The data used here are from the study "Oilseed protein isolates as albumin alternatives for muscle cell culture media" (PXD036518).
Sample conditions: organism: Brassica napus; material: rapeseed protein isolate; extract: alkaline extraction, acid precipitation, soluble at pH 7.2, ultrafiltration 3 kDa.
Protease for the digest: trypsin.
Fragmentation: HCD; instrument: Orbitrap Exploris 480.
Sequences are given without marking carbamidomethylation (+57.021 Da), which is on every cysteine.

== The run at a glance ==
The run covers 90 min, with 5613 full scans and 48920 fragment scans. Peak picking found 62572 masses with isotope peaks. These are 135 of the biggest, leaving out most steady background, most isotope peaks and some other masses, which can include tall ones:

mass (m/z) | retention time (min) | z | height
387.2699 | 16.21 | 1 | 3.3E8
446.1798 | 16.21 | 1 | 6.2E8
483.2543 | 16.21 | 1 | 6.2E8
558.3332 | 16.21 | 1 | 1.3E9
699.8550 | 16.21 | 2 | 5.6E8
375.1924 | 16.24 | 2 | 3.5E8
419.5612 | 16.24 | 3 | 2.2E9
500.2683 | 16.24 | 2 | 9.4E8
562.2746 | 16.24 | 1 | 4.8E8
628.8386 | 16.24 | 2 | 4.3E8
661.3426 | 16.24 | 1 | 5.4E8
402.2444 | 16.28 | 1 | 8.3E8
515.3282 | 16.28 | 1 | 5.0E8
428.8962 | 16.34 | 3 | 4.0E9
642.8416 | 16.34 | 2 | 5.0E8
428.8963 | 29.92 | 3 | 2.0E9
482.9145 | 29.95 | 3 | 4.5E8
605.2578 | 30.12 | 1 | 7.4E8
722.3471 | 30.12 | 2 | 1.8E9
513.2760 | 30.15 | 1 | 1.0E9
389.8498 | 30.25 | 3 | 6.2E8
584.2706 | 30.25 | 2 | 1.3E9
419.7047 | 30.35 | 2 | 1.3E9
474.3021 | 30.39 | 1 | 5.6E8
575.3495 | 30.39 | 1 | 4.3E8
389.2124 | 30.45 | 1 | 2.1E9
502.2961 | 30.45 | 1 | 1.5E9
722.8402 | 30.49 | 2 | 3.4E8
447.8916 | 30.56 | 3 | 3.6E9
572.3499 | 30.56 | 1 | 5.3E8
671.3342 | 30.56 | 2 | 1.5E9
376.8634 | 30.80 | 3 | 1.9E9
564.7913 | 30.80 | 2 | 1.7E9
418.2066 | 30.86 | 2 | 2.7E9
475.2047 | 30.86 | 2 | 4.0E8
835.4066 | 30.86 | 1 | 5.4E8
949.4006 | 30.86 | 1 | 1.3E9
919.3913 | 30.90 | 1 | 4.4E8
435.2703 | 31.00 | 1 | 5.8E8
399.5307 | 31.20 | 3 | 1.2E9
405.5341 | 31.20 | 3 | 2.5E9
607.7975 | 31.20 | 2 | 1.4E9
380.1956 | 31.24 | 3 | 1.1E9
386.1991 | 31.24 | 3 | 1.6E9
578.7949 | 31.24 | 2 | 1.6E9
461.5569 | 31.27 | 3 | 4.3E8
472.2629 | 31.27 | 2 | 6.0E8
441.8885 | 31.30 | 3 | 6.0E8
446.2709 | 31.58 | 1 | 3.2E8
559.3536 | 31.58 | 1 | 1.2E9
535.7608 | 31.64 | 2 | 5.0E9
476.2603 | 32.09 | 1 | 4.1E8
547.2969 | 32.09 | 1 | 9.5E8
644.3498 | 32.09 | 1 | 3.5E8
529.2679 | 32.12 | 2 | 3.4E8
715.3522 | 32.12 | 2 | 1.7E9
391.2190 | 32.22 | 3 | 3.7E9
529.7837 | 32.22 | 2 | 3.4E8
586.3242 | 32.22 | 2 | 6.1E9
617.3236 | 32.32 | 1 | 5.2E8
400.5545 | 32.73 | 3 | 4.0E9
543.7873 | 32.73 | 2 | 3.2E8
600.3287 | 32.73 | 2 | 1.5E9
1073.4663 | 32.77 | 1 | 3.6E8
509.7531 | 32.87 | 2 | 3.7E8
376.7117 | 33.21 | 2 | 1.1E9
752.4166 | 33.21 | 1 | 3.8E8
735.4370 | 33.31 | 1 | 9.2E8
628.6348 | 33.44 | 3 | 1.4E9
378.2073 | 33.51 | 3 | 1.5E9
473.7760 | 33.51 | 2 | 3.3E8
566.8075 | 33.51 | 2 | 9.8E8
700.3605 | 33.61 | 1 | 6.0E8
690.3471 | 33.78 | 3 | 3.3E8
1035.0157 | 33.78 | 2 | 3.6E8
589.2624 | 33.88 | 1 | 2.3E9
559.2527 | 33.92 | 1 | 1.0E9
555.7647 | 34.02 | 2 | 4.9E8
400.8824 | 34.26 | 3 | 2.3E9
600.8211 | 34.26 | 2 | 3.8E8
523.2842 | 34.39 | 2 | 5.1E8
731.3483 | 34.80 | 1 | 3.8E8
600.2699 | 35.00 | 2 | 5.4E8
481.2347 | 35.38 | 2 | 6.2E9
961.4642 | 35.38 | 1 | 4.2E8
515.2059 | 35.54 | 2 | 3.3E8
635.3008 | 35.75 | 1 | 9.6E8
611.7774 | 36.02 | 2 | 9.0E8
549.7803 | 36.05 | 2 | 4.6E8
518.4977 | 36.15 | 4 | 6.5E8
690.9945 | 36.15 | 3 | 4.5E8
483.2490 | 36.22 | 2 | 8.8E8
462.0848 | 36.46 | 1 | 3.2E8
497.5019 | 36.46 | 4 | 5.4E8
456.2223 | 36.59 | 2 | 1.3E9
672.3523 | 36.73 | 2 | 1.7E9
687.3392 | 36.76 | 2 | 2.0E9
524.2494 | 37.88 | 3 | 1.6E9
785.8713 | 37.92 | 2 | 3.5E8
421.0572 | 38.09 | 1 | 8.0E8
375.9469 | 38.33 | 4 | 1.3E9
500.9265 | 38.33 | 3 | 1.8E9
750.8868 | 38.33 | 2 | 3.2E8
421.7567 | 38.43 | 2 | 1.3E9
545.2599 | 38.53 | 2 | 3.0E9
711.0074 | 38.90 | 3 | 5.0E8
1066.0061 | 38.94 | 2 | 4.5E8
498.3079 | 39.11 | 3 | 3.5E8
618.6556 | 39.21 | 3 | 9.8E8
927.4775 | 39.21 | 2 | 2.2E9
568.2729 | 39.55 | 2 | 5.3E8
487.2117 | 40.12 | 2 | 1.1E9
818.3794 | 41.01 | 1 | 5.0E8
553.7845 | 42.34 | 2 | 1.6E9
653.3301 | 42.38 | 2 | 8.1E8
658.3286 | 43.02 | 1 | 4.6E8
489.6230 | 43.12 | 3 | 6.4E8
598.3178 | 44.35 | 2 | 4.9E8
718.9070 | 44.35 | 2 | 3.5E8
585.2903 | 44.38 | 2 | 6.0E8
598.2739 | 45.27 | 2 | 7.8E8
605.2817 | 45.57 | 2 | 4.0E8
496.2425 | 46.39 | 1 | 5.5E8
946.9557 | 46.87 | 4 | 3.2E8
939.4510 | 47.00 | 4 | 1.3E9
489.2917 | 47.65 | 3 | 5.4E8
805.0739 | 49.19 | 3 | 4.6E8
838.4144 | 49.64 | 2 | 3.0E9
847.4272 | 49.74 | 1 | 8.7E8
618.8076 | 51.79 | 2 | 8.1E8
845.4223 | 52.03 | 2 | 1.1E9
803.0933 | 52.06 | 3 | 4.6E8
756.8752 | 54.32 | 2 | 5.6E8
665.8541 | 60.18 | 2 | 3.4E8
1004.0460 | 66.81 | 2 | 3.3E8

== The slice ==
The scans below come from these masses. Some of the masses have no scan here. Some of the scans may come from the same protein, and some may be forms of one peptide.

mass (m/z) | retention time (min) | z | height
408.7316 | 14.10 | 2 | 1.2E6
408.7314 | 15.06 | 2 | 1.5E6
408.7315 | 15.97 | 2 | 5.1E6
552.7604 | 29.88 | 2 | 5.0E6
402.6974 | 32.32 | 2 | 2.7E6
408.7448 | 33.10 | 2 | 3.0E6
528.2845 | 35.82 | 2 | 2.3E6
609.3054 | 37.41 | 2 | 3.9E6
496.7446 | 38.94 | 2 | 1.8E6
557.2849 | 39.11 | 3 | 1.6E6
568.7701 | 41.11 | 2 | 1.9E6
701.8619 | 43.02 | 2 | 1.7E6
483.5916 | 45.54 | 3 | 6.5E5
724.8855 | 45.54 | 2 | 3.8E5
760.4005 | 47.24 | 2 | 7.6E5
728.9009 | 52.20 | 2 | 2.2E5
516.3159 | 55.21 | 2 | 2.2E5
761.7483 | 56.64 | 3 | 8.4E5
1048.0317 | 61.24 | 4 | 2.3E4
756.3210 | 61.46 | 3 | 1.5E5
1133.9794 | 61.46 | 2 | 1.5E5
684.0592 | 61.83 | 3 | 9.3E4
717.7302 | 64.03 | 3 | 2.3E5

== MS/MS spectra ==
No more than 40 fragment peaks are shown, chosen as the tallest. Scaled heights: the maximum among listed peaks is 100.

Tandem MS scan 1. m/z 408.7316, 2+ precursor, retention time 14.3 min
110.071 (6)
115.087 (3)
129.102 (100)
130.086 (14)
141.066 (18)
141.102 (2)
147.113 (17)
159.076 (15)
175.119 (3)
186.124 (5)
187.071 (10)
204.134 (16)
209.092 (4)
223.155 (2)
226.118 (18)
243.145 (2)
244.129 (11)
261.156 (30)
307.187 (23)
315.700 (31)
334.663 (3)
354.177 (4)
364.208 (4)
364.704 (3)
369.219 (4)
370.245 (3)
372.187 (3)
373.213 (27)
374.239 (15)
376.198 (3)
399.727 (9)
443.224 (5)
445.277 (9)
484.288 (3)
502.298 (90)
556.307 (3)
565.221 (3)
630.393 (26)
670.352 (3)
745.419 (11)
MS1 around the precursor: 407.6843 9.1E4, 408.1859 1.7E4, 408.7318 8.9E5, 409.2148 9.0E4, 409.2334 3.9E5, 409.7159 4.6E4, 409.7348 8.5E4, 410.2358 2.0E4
Sequence: ADKGALGGK, 90%
Peak assignments:
ion	m/z
y1-18	129.102
y1-17	130.086
y1	147.113
a2	159.076
y2-18	186.124
b2	187.071
y2	204.134
y3-18	243.145
y3-17	244.129
y3	261.156
y7-17^2	307.187
y7^2	315.700
b4-18	354.177
y8-18^2	364.208
y8-17^2	364.704
int. KGAL	370.245
b4	372.187
y8^2	373.213
y4	374.239
prec-18^2	399.727
b5	443.224
y5	445.277
y6	502.298
b6	556.307
y7	630.393
b8	670.352
y8	745.419

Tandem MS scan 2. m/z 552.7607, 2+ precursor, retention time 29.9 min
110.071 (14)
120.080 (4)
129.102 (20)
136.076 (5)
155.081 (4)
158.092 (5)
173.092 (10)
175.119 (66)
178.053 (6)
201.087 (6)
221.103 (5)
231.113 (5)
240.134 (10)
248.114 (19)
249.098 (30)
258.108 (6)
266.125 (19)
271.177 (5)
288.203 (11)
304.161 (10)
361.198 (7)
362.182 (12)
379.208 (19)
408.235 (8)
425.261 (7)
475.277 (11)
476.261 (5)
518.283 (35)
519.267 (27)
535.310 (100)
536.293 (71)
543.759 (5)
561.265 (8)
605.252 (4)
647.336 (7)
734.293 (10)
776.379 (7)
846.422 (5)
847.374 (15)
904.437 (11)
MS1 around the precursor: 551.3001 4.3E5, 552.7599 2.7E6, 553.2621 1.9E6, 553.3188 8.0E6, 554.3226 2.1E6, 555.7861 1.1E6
Sequence: EKLEDADER, 98%
Source protein: RuBisCO large subunit-binding protein subunit alpha, chloroplastic (P21239)
Peak assignments:
ion	m/z
y1-17	158.092
y1	175.119
b2-18	240.134
y2	304.161
prec-18^2	543.759
y5	605.252
y6	734.293
y7	847.374

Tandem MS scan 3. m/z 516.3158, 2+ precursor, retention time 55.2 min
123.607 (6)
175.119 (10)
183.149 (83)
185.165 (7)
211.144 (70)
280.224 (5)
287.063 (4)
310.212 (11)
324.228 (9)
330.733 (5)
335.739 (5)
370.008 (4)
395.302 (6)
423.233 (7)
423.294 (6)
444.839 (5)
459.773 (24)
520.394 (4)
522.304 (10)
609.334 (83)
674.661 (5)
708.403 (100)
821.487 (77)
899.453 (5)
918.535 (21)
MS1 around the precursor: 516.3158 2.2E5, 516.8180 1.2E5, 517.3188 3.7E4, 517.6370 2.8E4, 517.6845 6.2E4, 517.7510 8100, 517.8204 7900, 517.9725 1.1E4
Sequence: LPLVSVFTR, 99%
Source protein: Protein disulfide-isomerase (HID58_088437, A0ABQ7XW73)
Peak assignments:
ion	m/z
y1	175.119
a2	183.149
b2	211.144
int. PLV	310.212
b3	324.228
a4	395.302
y3	423.233
b4	423.294
y8^2	459.773
y4	522.304
y5	609.334
y6	708.403
y7	821.487
y8	918.535

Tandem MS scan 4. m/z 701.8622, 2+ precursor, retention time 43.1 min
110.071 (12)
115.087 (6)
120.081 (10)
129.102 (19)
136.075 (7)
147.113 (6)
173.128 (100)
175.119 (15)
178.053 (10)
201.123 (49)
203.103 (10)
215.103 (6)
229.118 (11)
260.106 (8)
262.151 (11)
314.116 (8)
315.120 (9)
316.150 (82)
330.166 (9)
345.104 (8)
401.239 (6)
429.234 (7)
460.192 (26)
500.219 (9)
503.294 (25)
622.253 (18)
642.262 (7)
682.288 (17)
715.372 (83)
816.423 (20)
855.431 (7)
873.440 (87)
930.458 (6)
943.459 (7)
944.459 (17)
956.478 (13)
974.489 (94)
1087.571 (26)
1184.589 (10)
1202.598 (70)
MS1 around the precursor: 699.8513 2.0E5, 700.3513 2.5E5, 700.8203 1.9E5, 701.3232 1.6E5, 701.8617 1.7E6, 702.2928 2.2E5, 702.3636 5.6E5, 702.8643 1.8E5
Sequence: TVDLTGTPDQISR, 99%
Source protein: BnaA09g40730D protein (BnaA09g40730D, A0A078FET8)
Peak assignments:
ion	m/z
a2	173.128
y1	175.119
b2	201.123
int. VD	215.103
int. DL	229.118
y2	262.151
b3	316.150
int. DLT	330.166
a4	401.239
b4	429.234
y4	503.294
y6	715.372
y7	816.423
y8-18	855.431
y8	873.440
y9-18	956.478
y9	974.489
y10	1087.571
y11-18	1184.589
y11	1202.598

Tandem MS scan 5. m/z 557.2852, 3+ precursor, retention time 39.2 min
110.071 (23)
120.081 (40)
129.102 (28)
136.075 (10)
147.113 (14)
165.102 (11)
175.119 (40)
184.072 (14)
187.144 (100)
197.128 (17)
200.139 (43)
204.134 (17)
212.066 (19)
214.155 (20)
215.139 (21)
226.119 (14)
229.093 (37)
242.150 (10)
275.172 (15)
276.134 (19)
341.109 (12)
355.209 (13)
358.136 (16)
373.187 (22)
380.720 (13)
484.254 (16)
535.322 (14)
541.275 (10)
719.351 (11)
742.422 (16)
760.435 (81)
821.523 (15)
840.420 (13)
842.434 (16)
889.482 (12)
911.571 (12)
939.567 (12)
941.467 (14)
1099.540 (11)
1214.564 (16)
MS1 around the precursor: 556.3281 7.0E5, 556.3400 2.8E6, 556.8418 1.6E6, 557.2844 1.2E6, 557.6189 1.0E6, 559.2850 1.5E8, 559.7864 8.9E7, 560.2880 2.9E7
Sequence: TLQIDGTTDQIEHAK, 99%
Source protein: BnaA09g40730D protein (BnaA09g40730D, A0A078FET8)
Peak assignments:
ion	m/z
immonium H	110.071
y1-18	129.102
y1	147.113
a2	187.144
b2-18	197.128
y2-18	200.139
b2	215.139
y3	355.209
y4	484.254
y13-18^2	719.351
y7	840.420
y8	941.467
y10	1099.540
y11	1214.564

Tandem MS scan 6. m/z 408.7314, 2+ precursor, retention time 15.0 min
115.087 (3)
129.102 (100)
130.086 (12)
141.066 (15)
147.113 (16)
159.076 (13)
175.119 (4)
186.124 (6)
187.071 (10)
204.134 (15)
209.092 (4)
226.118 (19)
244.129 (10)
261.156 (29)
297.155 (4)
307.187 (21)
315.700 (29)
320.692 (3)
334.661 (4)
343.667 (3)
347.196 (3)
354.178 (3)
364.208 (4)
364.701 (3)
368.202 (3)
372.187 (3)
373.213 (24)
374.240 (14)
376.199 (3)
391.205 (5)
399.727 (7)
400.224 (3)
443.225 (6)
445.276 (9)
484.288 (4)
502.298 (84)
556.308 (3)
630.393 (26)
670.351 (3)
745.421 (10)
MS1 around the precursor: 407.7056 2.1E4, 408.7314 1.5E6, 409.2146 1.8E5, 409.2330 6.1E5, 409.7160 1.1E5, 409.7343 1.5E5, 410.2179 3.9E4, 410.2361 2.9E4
The same precursor as scan 1. Shared peaks include scan 1's y3, y4, y5, y6, y7, y7^2, y8 and y8^2.
Sequence: ADKGALGGK, 90%
Peak assignments:
ion	m/z
y1-18	129.102
y1-17	130.086
y1	147.113
a2	159.076
y2-18	186.124
b2	187.071
y2	204.134
y3-17	244.129
y3	261.156
b3-18	297.155
y7-17^2	307.187
y7^2	315.700
b4-18	354.178
y8-18^2	364.208
y8-17^2	364.701
b4	372.187
y8^2	373.213
y4	374.240
prec-18^2	399.727
b5	443.225
y5	445.276
y6	502.298
b6	556.308
y7	630.393
b8	670.351
y8	745.421

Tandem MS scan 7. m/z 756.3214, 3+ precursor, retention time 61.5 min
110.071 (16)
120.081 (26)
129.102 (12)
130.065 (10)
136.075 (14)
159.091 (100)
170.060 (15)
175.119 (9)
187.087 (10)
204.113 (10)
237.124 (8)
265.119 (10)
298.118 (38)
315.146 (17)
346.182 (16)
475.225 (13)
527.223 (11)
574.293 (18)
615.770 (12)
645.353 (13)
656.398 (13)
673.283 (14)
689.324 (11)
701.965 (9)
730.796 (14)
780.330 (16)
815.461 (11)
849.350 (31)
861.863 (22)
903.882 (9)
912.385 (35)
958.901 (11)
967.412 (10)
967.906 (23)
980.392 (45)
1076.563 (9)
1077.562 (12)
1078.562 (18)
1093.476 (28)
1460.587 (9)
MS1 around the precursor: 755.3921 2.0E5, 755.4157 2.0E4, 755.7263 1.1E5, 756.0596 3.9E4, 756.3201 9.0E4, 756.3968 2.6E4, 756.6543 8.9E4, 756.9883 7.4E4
Sequence: (ac)-SWQTYVDDHLMCDVEGNR, 99%
Source protein: Profilin (HID58_038445, A0ABQ8BPH1)
Peak assignments:
ion	m/z
immonium H	110.071
immonium Y	136.075
immonium W	159.091
y1	175.119
int. TY-28	237.124
int. TY	265.119
b2-18	298.118
int. WQ	315.146
y3	346.182
y4	475.225
b4-18	527.223
y5	574.293
y10^2	615.770
y11^2	673.283
y6	689.324
y12^2	730.796
y13^2	780.330
y7	849.350
y14^2	861.863
y15-17^2	903.882
y15^2	912.385
y16-18^2	967.412
y16-17^2	967.906
y8	980.392
y9	1093.476
y12	1460.587

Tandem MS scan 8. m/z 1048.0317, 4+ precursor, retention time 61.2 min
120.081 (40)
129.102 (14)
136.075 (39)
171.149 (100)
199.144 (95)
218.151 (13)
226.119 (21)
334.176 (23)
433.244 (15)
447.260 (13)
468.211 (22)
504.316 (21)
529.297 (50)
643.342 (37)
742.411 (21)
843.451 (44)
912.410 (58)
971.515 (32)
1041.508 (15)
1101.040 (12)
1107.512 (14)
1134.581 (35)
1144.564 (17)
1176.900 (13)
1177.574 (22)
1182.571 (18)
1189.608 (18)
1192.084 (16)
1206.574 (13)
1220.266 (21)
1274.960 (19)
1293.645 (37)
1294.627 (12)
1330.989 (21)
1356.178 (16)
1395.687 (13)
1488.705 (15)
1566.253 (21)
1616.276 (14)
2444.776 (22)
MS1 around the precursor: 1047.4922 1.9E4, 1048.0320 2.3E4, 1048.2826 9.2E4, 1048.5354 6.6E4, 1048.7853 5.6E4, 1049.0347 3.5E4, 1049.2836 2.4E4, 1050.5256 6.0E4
Sequence: VVLGYLNSLVGVEHDQLAAASKAEDDVNFYQTVNPDVAK, 90%
Source protein: Protein disulfide-isomerase (HID58_088437, A0ABQ7XW73)
Peak assignments:
ion	m/z
immonium F	120.081
y1-18	129.102
immonium Y	136.075
a2	171.149
b2	199.144
y2	218.151
int. LGY	334.176
int. VLGY	433.244
int. LGYL	447.260
y5	529.297
y6	643.342
y7	742.411
y8	843.451
y9	971.515
y10	1134.581
y37^3	1330.989
y12	1395.687
y29^2	1566.253

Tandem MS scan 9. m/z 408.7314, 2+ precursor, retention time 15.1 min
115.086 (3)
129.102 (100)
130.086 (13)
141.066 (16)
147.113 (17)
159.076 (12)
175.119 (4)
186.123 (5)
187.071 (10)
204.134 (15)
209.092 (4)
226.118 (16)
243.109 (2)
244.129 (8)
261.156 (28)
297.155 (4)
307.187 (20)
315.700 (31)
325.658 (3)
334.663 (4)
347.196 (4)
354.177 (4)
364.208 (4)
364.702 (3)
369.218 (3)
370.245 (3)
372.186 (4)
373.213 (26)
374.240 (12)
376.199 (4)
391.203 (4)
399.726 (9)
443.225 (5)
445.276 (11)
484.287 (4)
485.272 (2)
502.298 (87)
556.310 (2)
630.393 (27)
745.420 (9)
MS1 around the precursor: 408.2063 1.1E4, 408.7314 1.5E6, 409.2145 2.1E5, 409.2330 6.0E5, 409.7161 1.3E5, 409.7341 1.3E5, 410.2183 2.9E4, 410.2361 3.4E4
Same precursor as scan 6 and at about the same time. The peaks in common include scan 6's y3, y4, y5, y6, y7, y7^2, y8 and y8^2.
Sequence: ADKGALGGK, 90%
Peak assignments:
ion	m/z
y1-18	129.102
y1-17	130.086
y1	147.113
a2	159.076
y2-18	186.123
b2	187.071
y2	204.134
y3-17	244.129
y3	261.156
b3-18	297.155
y7-17^2	307.187
y7^2	315.700
b4-18	354.177
y8-18^2	364.208
y8-17^2	364.702
int. KGAL	370.245
b4	372.186
y8^2	373.213
y4	374.240
prec-18^2	399.726
b5	443.225
y5	445.276
y6-17	485.272
y6	502.298
b6	556.310
y7	630.393
y8	745.420

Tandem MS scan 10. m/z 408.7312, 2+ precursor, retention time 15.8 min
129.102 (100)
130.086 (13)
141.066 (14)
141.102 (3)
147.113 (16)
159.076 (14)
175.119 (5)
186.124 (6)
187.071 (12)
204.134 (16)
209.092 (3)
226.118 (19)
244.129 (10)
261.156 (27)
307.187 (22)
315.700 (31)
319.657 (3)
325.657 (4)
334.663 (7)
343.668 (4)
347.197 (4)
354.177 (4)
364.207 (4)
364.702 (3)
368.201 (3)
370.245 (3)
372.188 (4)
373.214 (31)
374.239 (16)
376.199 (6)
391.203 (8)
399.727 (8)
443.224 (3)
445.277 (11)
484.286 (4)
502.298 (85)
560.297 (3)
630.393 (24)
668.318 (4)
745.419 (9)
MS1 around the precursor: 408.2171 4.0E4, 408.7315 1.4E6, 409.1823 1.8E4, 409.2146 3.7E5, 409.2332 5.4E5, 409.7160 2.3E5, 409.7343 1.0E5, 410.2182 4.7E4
The same precursor as scan 6. The peaks in common include that scan's y3, y4, y5, y6, y7, y7^2, y8 and y8^2.
Sequence: ADKGALGGK, 90%
Peak assignments:
ion	m/z
y1-18	129.102
y1-17	130.086
y1	147.113
a2	159.076
y2-18	186.124
b2	187.071
y2	204.134
y3-17	244.129
y3	261.156
y7-17^2	307.187
y7^2	315.700
b4-18	354.177
y8-18^2	364.207
y8-17^2	364.702
int. KGAL	370.245
b4	372.188
y8^2	373.214
y4	374.239
prec-18^2	399.727
b5	443.224
y5	445.277
y6	502.298
y7	630.393
y8	745.419

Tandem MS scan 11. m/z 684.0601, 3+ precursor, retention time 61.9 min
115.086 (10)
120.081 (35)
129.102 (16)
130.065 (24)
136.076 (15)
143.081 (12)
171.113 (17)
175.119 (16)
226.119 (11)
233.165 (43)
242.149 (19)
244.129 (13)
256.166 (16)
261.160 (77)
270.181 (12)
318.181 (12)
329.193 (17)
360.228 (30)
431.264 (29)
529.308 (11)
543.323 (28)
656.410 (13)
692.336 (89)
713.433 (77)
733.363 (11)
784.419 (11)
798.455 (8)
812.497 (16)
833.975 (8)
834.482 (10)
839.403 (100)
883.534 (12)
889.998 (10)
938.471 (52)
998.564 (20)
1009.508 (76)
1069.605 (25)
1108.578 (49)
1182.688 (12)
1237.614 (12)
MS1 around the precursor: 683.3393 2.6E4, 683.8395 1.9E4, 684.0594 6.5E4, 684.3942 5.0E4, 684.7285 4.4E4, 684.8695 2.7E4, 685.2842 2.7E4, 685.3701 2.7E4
Sequence: AALQAGIDKLADAVGLTLGPR, 99%
Source protein: RuBisCO large subunit-binding protein subunit alpha, chloroplastic (P21239)
Peak assignments:
ion	m/z
a2	115.086
b2	143.081
y1	175.119
int. AGI	242.149
b3	256.166
int. VGL	270.181
y3	329.193
y5	543.323
y6	656.410
y7	713.433
y16^2	798.455
y8	812.497
y17^2	833.975
y17^2 13C	834.482
y9	883.534
b19^2	889.998
y10	998.564
y11	1069.605
y12	1182.688
Probable second peptide in the scan: LFVAVFPSFGER (2+), giving b2 261.160, b3 360.228, b4 431.264, y6 692.336, y7 839.403, y8 938.471, y9 1009.508, y10 1108.578

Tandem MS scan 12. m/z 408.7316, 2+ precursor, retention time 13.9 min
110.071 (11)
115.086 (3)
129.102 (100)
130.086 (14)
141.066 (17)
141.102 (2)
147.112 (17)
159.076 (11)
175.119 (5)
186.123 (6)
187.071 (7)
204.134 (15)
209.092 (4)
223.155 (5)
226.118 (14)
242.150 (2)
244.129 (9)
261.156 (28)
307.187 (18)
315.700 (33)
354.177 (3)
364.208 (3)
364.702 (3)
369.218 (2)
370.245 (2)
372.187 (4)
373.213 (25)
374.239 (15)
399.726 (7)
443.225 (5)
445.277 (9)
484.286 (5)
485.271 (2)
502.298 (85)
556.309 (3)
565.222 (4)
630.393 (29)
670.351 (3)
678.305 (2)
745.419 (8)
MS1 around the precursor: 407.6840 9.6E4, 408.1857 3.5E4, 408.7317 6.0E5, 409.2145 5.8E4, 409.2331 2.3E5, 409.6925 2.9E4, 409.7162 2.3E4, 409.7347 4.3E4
The same precursor as scan 1 and at about the same time. Recurring here: scan 1's y3, y4, y5, y6, y7, y7^2, y8 and y8^2.
Sequence: ADKGALGGK, 90%
Peak assignments:
ion	m/z
y1-18	129.102
y1-17	130.086
y1	147.112
a2	159.076
y2-18	186.123
b2	187.071
y2	204.134
int. GAL	242.150
y3-17	244.129
y3	261.156
y7-17^2	307.187
y7^2	315.700
b4-18	354.177
y8-18^2	364.208
y8-17^2	364.702
int. KGAL	370.245
b4	372.187
y8^2	373.213
y4	374.239
prec-18^2	399.726
b5	443.225
y5	445.277
y6-17	485.271
y6	502.298
b6	556.309
y7	630.393
b8	670.351
y8	745.419

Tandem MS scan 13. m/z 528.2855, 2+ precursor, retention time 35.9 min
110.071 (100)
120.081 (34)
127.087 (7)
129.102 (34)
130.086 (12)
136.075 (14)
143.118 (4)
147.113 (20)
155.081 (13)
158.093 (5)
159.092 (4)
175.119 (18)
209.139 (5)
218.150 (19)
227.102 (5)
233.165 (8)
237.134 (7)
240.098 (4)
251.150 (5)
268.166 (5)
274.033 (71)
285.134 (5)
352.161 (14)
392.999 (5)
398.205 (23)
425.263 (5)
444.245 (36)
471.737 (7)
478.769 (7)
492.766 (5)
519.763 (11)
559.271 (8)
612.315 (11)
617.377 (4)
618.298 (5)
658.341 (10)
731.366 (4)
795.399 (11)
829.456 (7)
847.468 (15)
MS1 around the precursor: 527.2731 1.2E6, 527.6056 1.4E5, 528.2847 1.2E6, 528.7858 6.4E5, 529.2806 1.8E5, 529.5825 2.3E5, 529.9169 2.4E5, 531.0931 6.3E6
Sequence: LFHVDPEAK, 90%
Source protein: Protein disulfide-isomerase (HID58_088437, A0ABQ7XW73)
Peak assignments:
ion	m/z
immonium H	110.071
immonium F	120.081
y1-18	129.102
y1-17	130.086
y1	147.113
int. HV-28	209.139
y2	218.150
int. PE	227.102
a2	233.165
int. HV	237.134
int. FH	285.134
int. HVD	352.161
y7^2	398.205
y4	444.245
y8^2	471.737
prec-17^2	519.763
y5	559.271
b5	612.315
y6	658.341
y7	795.399

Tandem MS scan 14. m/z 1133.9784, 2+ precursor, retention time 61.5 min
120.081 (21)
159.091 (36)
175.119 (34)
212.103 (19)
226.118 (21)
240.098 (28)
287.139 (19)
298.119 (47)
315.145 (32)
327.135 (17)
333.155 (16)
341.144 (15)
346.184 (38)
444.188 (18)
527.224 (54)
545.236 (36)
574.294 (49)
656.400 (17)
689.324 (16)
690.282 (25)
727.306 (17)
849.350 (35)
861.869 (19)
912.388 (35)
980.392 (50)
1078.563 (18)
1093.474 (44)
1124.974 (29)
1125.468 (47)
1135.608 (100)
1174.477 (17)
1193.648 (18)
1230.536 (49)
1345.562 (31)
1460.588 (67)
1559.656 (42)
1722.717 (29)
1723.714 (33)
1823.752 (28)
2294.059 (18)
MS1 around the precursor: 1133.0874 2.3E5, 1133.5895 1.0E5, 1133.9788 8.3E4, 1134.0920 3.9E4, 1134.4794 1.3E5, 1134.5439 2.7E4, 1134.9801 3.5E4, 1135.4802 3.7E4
Same neutral mass as scan 7, at another charge and at about the same time. Shared peaks include scan 7's y5, y6, y7, y8, y9, y12, y14^2 and y15^2.
Sequence: (ac)-SWQTYVDDHLMCDVEGNR, 99%
Source protein: Profilin (HID58_038445, A0ABQ8BPH1)
Peak assignments:
ion	m/z
immonium W	159.091
y1	175.119
b2-18	298.119
int. WQ	315.145
y3	346.184
b3	444.188
b4-18	527.224
b4	545.236
y5	574.294
y6	689.324
b5-18	690.282
y7	849.350
y14^2	861.869
y15^2	912.388
y8	980.392
y9	1093.474
prec-18^2	1124.974
prec-17^2	1125.468
b9	1174.477
y10	1230.536
y11	1345.562
y12	1460.588
y13	1559.656
y14	1722.717
y14 13C	1723.714

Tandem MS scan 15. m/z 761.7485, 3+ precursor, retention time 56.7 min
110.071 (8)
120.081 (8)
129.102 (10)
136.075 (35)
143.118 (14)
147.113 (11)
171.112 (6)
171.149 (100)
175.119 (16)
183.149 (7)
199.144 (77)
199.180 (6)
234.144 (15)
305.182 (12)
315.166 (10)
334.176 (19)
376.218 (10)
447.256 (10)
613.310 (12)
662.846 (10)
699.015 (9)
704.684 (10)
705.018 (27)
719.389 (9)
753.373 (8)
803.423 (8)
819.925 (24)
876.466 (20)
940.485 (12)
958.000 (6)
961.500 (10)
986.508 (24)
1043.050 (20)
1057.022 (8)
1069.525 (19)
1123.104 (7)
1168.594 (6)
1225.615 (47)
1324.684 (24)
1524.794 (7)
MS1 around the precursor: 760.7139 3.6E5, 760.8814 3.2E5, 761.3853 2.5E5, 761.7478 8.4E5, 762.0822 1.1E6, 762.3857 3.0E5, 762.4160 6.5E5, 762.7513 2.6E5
Sequence: VVLGYLNSLVGVEHDQLAAASK, 99%
Source protein: Protein disulfide-isomerase (HID58_088437, A0ABQ7XW73)
Peak assignments:
ion	m/z
immonium H	110.071
y1-18	129.102
immonium Y	136.075
int. LG-28	143.118
y1	147.113
int. LG	171.112
a2	171.149
b2	199.144
y2	234.144
y3	305.182
int. LNS	315.166
int. LGY	334.176
y4	376.218
y5	447.256
y12^2	613.310
y13^2	662.846
y14^2	719.389
y8	803.423
y16^2	819.925
y17^2	876.466
y9	940.485
y18^2	958.000
y19^2	986.508
y20^2	1043.050
y10	1069.525
y11	1168.594
y12	1225.615
y13	1324.684
y15	1524.794

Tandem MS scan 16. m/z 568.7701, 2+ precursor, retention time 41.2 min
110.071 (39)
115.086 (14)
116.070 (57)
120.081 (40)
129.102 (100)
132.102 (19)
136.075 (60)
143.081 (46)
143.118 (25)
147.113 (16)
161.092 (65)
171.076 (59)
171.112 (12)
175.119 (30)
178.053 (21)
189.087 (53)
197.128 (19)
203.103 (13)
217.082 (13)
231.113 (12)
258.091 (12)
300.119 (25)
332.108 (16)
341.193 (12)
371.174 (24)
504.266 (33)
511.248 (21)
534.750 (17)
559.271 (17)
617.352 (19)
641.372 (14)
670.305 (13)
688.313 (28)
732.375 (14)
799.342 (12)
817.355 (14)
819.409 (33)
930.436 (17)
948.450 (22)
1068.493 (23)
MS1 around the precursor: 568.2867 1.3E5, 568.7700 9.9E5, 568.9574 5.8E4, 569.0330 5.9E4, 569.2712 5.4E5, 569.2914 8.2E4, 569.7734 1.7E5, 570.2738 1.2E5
Sequence: STESDLKDEL, 98%
Source protein: Protein disulfide-isomerase (HID58_088437, A0ABQ7XW73)
Peak assignments:
ion	m/z
y1	132.102
a2	161.092
b2-18	171.076
b2	189.087
b3-18	300.119
int. ESD	332.108
y4	504.266
y5	617.352
y6	732.375
y7	819.409
y8-18	930.436
y8	948.450

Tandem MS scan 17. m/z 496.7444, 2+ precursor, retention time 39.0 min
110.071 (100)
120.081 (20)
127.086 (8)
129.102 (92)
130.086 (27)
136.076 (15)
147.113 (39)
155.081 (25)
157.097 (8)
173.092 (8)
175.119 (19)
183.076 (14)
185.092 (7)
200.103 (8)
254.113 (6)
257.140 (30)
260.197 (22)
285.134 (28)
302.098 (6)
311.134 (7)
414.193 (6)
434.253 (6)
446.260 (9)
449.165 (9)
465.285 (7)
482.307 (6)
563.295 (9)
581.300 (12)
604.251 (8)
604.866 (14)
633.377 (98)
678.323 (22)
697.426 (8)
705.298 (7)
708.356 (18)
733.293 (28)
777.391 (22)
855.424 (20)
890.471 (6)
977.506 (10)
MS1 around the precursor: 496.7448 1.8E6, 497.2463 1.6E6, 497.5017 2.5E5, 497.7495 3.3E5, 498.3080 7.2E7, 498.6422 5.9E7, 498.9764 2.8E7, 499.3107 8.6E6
Sequence: HFFDGEIK, 99%
Source protein: Protein disulfide-isomerase (HID58_088437, A0ABQ7XW73)
Peak assignments:
ion	m/z
immonium H	110.071
immonium F	120.081
y1-18	129.102
y1-17	130.086
y1	147.113
a2	257.140
y2	260.197
b2	285.134
int. DGE	302.098
b3-18	414.193
y4	446.260
int. FDGE	449.165
b5	604.251
a6	705.298
y6	708.356
b6	733.293
y7	855.424

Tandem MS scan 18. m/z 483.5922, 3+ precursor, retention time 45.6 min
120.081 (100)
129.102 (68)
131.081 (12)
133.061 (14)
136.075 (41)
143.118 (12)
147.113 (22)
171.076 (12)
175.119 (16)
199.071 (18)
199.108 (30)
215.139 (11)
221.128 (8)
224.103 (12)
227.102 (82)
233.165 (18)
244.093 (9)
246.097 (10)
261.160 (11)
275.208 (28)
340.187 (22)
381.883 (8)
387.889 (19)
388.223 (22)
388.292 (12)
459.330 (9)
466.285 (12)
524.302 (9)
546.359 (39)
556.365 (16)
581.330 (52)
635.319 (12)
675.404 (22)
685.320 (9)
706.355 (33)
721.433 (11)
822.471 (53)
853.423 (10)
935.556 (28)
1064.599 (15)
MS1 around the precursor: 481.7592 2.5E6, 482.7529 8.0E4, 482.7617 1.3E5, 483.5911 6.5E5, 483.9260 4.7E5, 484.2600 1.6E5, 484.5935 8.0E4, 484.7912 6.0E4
Sequence: ESAPEIFESAIKK, 99%
Source protein: Protein disulfide-isomerase (HID58_088437, A0ABQ7XW73)
Peak assignments:
ion	m/z
immonium F	120.081
y1-18	129.102
y1	147.113
b2-18	199.071
int. PE-28	199.108
int. PE	227.102
int. IF-28	233.165
int. IF	261.160
y2	275.208
int. PEI	340.187
y10^3	387.889
y10^3 13C	388.223
y3	388.292
y4	459.330
y5	546.359
y10^2	581.330
y6	675.404
y7	822.471
y8	935.556
y9	1064.599

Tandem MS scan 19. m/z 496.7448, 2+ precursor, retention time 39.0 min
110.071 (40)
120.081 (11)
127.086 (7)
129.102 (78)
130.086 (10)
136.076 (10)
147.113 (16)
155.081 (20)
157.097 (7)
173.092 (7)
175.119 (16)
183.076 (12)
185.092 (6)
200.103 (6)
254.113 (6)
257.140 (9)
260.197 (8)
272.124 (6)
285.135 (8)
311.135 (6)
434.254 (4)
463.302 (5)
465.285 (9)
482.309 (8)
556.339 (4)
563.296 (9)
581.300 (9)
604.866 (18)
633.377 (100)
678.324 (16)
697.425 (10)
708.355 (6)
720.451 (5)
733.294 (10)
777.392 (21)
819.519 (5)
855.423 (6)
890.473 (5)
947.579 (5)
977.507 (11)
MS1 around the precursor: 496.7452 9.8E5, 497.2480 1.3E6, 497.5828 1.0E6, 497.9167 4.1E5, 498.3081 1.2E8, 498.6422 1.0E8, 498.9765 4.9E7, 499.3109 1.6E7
Same precursor as scan 17 and at about the same time. The peaks in common include that scan's b2, b6, y1, y2, y6 and y7.
Sequence: HFFDGEIK, 99%
Source protein: Protein disulfide-isomerase (HID58_088437, A0ABQ7XW73)
Peak assignments:
ion	m/z
immonium H	110.071
immonium F	120.081
y1-18	129.102
y1-17	130.086
y1	147.113
a2	257.140
y2	260.197
b2	285.135
y6	708.355
b6	733.294
y7	855.423

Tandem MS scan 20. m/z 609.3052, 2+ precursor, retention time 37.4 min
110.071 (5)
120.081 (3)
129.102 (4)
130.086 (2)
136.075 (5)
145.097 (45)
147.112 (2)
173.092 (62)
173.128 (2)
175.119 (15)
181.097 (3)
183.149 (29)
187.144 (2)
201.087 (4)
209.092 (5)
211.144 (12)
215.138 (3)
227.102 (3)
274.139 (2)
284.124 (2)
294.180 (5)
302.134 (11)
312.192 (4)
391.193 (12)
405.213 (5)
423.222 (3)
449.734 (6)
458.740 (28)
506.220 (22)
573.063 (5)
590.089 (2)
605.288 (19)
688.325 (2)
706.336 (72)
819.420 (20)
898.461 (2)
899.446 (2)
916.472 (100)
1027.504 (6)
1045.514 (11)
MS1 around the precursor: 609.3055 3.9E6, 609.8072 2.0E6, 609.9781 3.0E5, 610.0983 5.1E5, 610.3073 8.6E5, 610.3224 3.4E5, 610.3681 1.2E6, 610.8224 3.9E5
Sequence: TAEPITVDTDR, 99%
Source protein: Protein disulfide-isomerase (HID58_088437, A0ABQ7XW73)
Peak assignments:
ion	m/z
a2	145.097
b2	173.092
y1	175.119
int. PI-28	183.149
int. IT-28	187.144
int. AE	201.087
int. EP-18	209.092
int. PI	211.144
int. IT	215.138
int. EP	227.102
a3	274.139
b3-18	284.124
int. PIT-18	294.180
b3	302.134
int. PIT	312.192
y3	391.193
y8-18^2	449.734
y8^2	458.740
y4	506.220
y5	605.288
y6-18	688.325
y6	706.336
y7	819.420
y8-18	898.461
y8-17	899.446
y8	916.472
y9-18	1027.504
y9	1045.514

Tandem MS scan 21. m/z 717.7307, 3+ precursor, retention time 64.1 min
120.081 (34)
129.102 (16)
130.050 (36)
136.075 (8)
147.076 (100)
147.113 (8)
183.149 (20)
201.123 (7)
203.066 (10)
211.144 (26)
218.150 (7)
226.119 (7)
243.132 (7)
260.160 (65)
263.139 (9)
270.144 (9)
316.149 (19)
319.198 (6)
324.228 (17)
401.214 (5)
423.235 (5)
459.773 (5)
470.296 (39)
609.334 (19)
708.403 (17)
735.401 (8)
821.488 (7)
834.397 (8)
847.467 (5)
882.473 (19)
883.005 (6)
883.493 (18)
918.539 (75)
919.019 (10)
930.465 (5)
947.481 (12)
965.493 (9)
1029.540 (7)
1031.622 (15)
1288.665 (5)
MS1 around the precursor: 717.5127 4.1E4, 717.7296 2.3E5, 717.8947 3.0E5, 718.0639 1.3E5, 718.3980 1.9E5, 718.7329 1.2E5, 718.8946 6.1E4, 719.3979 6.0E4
Against scan 3, this peptide measures about 1119.55 Da heavier. The peaks in common include that scan's y3, y5, y6, y7, y8 and y8^2.
Sequence: SDLASFVSANKLPLVSVFTR, 90%
Source protein: Protein disulfide-isomerase (HID58_088437, A0ABQ7XW73)
Peak assignments:
ion	m/z
immonium F	120.081
b2	203.066
b3	316.149
int. LPL	324.228
int. SANK	401.214
y3	423.235
y8^2	459.773
y5	609.334
y6	708.403
y7	821.488
y16^2	883.005
y8	918.539
y9	1031.622

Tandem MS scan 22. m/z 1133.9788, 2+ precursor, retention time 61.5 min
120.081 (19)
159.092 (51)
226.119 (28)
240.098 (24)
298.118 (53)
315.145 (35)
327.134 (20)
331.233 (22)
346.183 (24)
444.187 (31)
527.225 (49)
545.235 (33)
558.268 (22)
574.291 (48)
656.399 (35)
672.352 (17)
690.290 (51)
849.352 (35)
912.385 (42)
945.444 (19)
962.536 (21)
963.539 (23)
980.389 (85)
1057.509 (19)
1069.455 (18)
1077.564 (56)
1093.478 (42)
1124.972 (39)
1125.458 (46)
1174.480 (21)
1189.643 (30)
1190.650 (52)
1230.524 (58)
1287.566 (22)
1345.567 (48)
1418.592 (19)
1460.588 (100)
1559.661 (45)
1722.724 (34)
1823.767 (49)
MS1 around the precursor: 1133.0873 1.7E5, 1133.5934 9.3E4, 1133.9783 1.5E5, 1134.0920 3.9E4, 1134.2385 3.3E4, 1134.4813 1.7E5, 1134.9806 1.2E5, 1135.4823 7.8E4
The same neutral mass as scan 7, in a different charge state and at about the same time. Recurring here: that scan's y3, y5, y7, y8, y9, y12 and y15^2.
Sequence: (ac)-SWQTYVDDHLMCDVEGNR, 99%
Source protein: Profilin (HID58_038445, A0ABQ8BPH1)
Peak assignments:
ion	m/z
immonium W	159.092
b2-18	298.118
int. WQ	315.145
y3	346.183
b3	444.187
b4-18	527.225
b4	545.235
y5	574.291
b5-18	690.290
y7	849.352
y15^2	912.385
y8	980.389
y17^2	1069.455
y9	1093.478
prec-18^2	1124.972
prec-17^2	1125.458
b9	1174.480
y10	1230.524
b10	1287.566
y11	1345.567
b11	1418.592
y12	1460.588
y13	1559.661
y14	1722.724
y15	1823.767

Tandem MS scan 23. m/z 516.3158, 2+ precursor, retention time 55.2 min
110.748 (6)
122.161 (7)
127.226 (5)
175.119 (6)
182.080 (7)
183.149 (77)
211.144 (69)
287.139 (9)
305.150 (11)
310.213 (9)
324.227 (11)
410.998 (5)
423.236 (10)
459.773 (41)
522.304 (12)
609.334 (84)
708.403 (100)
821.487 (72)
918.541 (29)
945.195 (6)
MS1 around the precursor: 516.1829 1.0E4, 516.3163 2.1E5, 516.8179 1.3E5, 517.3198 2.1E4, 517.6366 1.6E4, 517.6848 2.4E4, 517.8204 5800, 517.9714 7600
Same precursor as scan 3 and at about the same time. The peaks in common include that scan's y1, y3, y4, y5, y6, y7, y8 and y8^2.
Sequence: LPLVSVFTR, 99%
Source protein: Protein disulfide-isomerase (HID58_088437, A0ABQ7XW73)
Peak assignments:
ion	m/z
y1	175.119
a2	183.149
b2	211.144
int. PLV	310.213
b3	324.227
y3	423.236
y8^2	459.773
y4	522.304
y5	609.334
y6	708.403
y7	821.487
y8	918.541

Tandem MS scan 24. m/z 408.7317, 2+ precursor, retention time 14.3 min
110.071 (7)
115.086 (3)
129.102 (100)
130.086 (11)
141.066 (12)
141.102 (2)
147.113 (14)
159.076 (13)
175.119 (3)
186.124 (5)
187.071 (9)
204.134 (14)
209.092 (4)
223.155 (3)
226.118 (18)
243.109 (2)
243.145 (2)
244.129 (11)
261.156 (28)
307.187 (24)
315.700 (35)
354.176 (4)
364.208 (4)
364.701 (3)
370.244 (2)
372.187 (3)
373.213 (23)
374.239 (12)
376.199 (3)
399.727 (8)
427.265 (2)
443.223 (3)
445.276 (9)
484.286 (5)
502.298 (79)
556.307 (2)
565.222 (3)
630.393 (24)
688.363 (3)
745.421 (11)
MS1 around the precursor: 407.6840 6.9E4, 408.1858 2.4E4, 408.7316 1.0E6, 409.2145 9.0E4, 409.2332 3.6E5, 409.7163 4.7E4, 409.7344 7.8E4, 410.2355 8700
The same precursor as scan 1 and at about the same time. Shared peaks include scan 1's y3, y4, y5, y6, y7, y7^2, y8 and y8^2.
Sequence: ADKGALGGK, 90%
Peak assignments:
ion	m/z
y1-18	129.102
y1-17	130.086
y1	147.113
a2	159.076
y2-18	186.124
b2	187.071
y2	204.134
y3-18	243.145
y3-17	244.129
y3	261.156
y7-17^2	307.187
y7^2	315.700
b4-18	354.176
y8-18^2	364.208
y8-17^2	364.701
int. KGAL	370.244
b4	372.187
y8^2	373.213
y4	374.239
prec-18^2	399.727
b5	443.223
y5	445.276
y6	502.298
b6	556.307
y7	630.393
y8	745.421

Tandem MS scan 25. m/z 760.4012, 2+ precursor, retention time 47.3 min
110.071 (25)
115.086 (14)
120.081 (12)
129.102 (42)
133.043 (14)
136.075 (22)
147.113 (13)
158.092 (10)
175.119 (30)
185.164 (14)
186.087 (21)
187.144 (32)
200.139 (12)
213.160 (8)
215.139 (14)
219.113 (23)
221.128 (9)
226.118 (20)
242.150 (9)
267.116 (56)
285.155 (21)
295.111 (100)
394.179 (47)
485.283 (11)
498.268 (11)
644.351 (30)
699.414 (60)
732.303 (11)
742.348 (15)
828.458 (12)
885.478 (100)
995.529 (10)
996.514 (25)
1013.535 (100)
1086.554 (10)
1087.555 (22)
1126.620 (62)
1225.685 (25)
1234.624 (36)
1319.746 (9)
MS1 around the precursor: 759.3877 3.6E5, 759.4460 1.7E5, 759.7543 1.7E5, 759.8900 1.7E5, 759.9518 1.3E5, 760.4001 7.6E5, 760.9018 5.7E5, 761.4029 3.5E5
Sequence: YMVIQGEPNTVIR, 99%
Source protein: Profilin (HID58_038445, A0ABQ8BPH1)
Peak assignments:
ion	m/z
immonium Y	136.075
y1-17	158.092
y1	175.119
int. VI-28	185.164
int. QG	186.087
int. VI	213.160
int. IQ	242.150
a2	267.116
b2	295.111
b3	394.179
y9-18^2	498.268
y6	699.414
y7	828.458
y8	885.478
y9-18	995.529
y9-17	996.514
y9	1013.535
y10	1126.620
y11	1225.685

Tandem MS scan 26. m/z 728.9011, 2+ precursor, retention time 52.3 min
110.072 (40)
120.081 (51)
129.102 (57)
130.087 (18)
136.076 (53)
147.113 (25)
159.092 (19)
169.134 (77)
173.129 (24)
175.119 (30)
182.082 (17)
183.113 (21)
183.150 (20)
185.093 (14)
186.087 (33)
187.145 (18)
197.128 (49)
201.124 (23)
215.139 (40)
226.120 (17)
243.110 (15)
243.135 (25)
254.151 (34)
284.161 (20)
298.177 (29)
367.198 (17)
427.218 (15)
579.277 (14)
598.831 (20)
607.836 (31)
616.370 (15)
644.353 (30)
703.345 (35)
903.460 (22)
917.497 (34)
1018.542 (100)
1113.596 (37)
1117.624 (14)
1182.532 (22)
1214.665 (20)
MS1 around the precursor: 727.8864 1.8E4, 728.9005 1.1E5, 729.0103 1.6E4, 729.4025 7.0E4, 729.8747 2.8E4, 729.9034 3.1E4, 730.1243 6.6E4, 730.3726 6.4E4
Sequence: ELPVTSDVAGEVLK, 90%
Source protein: tRNA (guanine(37)-N1)-methyltransferase (DARMORV10_C08P31420.1, A0A816UM80)
Peak assignments:
ion	m/z
y1-18	129.102
y1-17	130.087
y1	147.113
a2	215.139
b2	243.135
int. PVT	298.177
y12-18^2	598.831
y12^2	607.836
y6	616.370
y9	917.497
y10	1018.542
y12	1214.665

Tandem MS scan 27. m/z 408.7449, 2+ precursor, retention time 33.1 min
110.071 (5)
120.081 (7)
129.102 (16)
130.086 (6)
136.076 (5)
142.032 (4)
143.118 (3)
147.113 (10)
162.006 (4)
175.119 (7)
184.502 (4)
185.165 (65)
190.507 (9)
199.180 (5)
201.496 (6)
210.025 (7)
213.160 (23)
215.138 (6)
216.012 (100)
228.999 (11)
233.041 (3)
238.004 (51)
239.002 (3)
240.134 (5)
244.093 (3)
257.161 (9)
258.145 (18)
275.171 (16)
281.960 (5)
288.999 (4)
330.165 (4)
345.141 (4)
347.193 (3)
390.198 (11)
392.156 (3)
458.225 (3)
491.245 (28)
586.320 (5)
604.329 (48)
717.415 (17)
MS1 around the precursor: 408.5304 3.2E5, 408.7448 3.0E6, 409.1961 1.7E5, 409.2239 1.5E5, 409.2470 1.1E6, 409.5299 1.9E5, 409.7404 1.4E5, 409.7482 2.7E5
Sequence: VLITDQK, 98%
Source protein: RuBisCO large subunit-binding protein subunit alpha, chloroplastic (P21239)
Peak assignments:
ion	m/z
y1-18	129.102
y1-17	130.086
y1	147.113
a2	185.165
b2	213.160
int. IT	215.138
int. DQ	244.093
y2-18	257.161
y2-17	258.145
y2	275.171
int. ITD	330.165
int. TDQ	345.141
y3	390.198
int. ITDQ	458.225
y4	491.245
y5-18	586.320
y5	604.329
y6	717.415

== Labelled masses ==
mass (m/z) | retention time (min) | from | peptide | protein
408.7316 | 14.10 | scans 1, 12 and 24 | ADKGALGGK | -
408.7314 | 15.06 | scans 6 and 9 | ADKGALGGK | -
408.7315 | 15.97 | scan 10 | ADKGALGGK | -
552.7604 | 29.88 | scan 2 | EKLEDADER | RuBisCO large subunit-binding protein subunit alpha, chloroplastic (P21239)
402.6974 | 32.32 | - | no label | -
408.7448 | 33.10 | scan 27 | VLITDQK | RuBisCO large subunit-binding protein subunit alpha, chloroplastic (P21239)
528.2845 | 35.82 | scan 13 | LFHVDPEAK | Protein disulfide-isomerase (A0ABQ7XW73)
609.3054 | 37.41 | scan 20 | TAEPITVDTDR | Protein disulfide-isomerase (A0ABQ7XW73)
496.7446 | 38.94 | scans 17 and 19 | HFFDGEIK | Protein disulfide-isomerase (A0ABQ7XW73)
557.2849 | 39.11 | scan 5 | TLQIDGTTDQIEHAK | BnaA09g40730D protein (A0A078FET8)
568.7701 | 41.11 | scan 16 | STESDLKDEL | Protein disulfide-isomerase (A0ABQ7XW73)
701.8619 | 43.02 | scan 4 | TVDLTGTPDQISR | BnaA09g40730D protein (A0A078FET8)
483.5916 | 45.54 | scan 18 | ESAPEIFESAIKK | Protein disulfide-isomerase (A0ABQ7XW73)
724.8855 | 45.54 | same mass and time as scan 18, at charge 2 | ESAPEIFESAIKK | Protein disulfide-isomerase (A0ABQ7XW73)
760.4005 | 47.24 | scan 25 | YMVIQGEPNTVIR | Profilin (A0ABQ8BPH1)
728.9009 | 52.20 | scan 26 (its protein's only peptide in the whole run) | ELPVTSDVAGEVLK | tRNA (guanine(37)-N1)-methyltransferase (A0A816UM80) (rests on one peptide)
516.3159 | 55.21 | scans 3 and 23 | LPLVSVFTR | Protein disulfide-isomerase (A0ABQ7XW73)
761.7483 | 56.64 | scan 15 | VVLGYLNSLVGVEHDQLAAASK | Protein disulfide-isomerase (A0ABQ7XW73)
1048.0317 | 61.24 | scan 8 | VVLGYLNSLVGVEHDQLAAASKAEDDVNFYQTVNPDVAK | Protein disulfide-isomerase (A0ABQ7XW73)
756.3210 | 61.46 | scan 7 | (ac)-SWQTYVDDHLMCDVEGNR | Profilin (A0ABQ8BPH1)
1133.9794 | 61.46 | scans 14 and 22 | (ac)-SWQTYVDDHLMCDVEGNR | Profilin (A0ABQ8BPH1)
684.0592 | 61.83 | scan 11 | AALQAGIDKLADAVGLTLGPR | RuBisCO large subunit-binding protein subunit alpha, chloroplastic (P21239)
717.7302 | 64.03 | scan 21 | SDLASFVSANKLPLVSVFTR | Protein disulfide-isomerase (A0ABQ7XW73)

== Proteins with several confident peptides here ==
- Scans 2, 11 and 27: 3 peptides of RuBisCO large subunit-binding protein subunit alpha, chloroplastic (P21239). These scans cover residues 19-39, 224-230 and 435-443 of its 546 residues.
- Scans 3, 8, 13, 15, 16, 17, 18, 19, 20, 21 and 23: 9 peptides of Protein disulfide-isomerase (HID58_088437, A0ABQ7XW73). These scans cover residues 385-432, 456-488, 558-565, 681-691 and 744-753 of its 753 residues.
- Scans 4 and 5: 2 peptides of BnaA09g40730D protein (BnaA09g40730D, A0A078FET8). These scans cover residues 177-189 and 271-285 of its 730 residues.
- Scans 7, 14, 22 and 25: 2 peptides of Profilin (HID58_038445, A0ABQ8BPH1). These scans cover residues 43-60 and 113-125 of its 172 residues.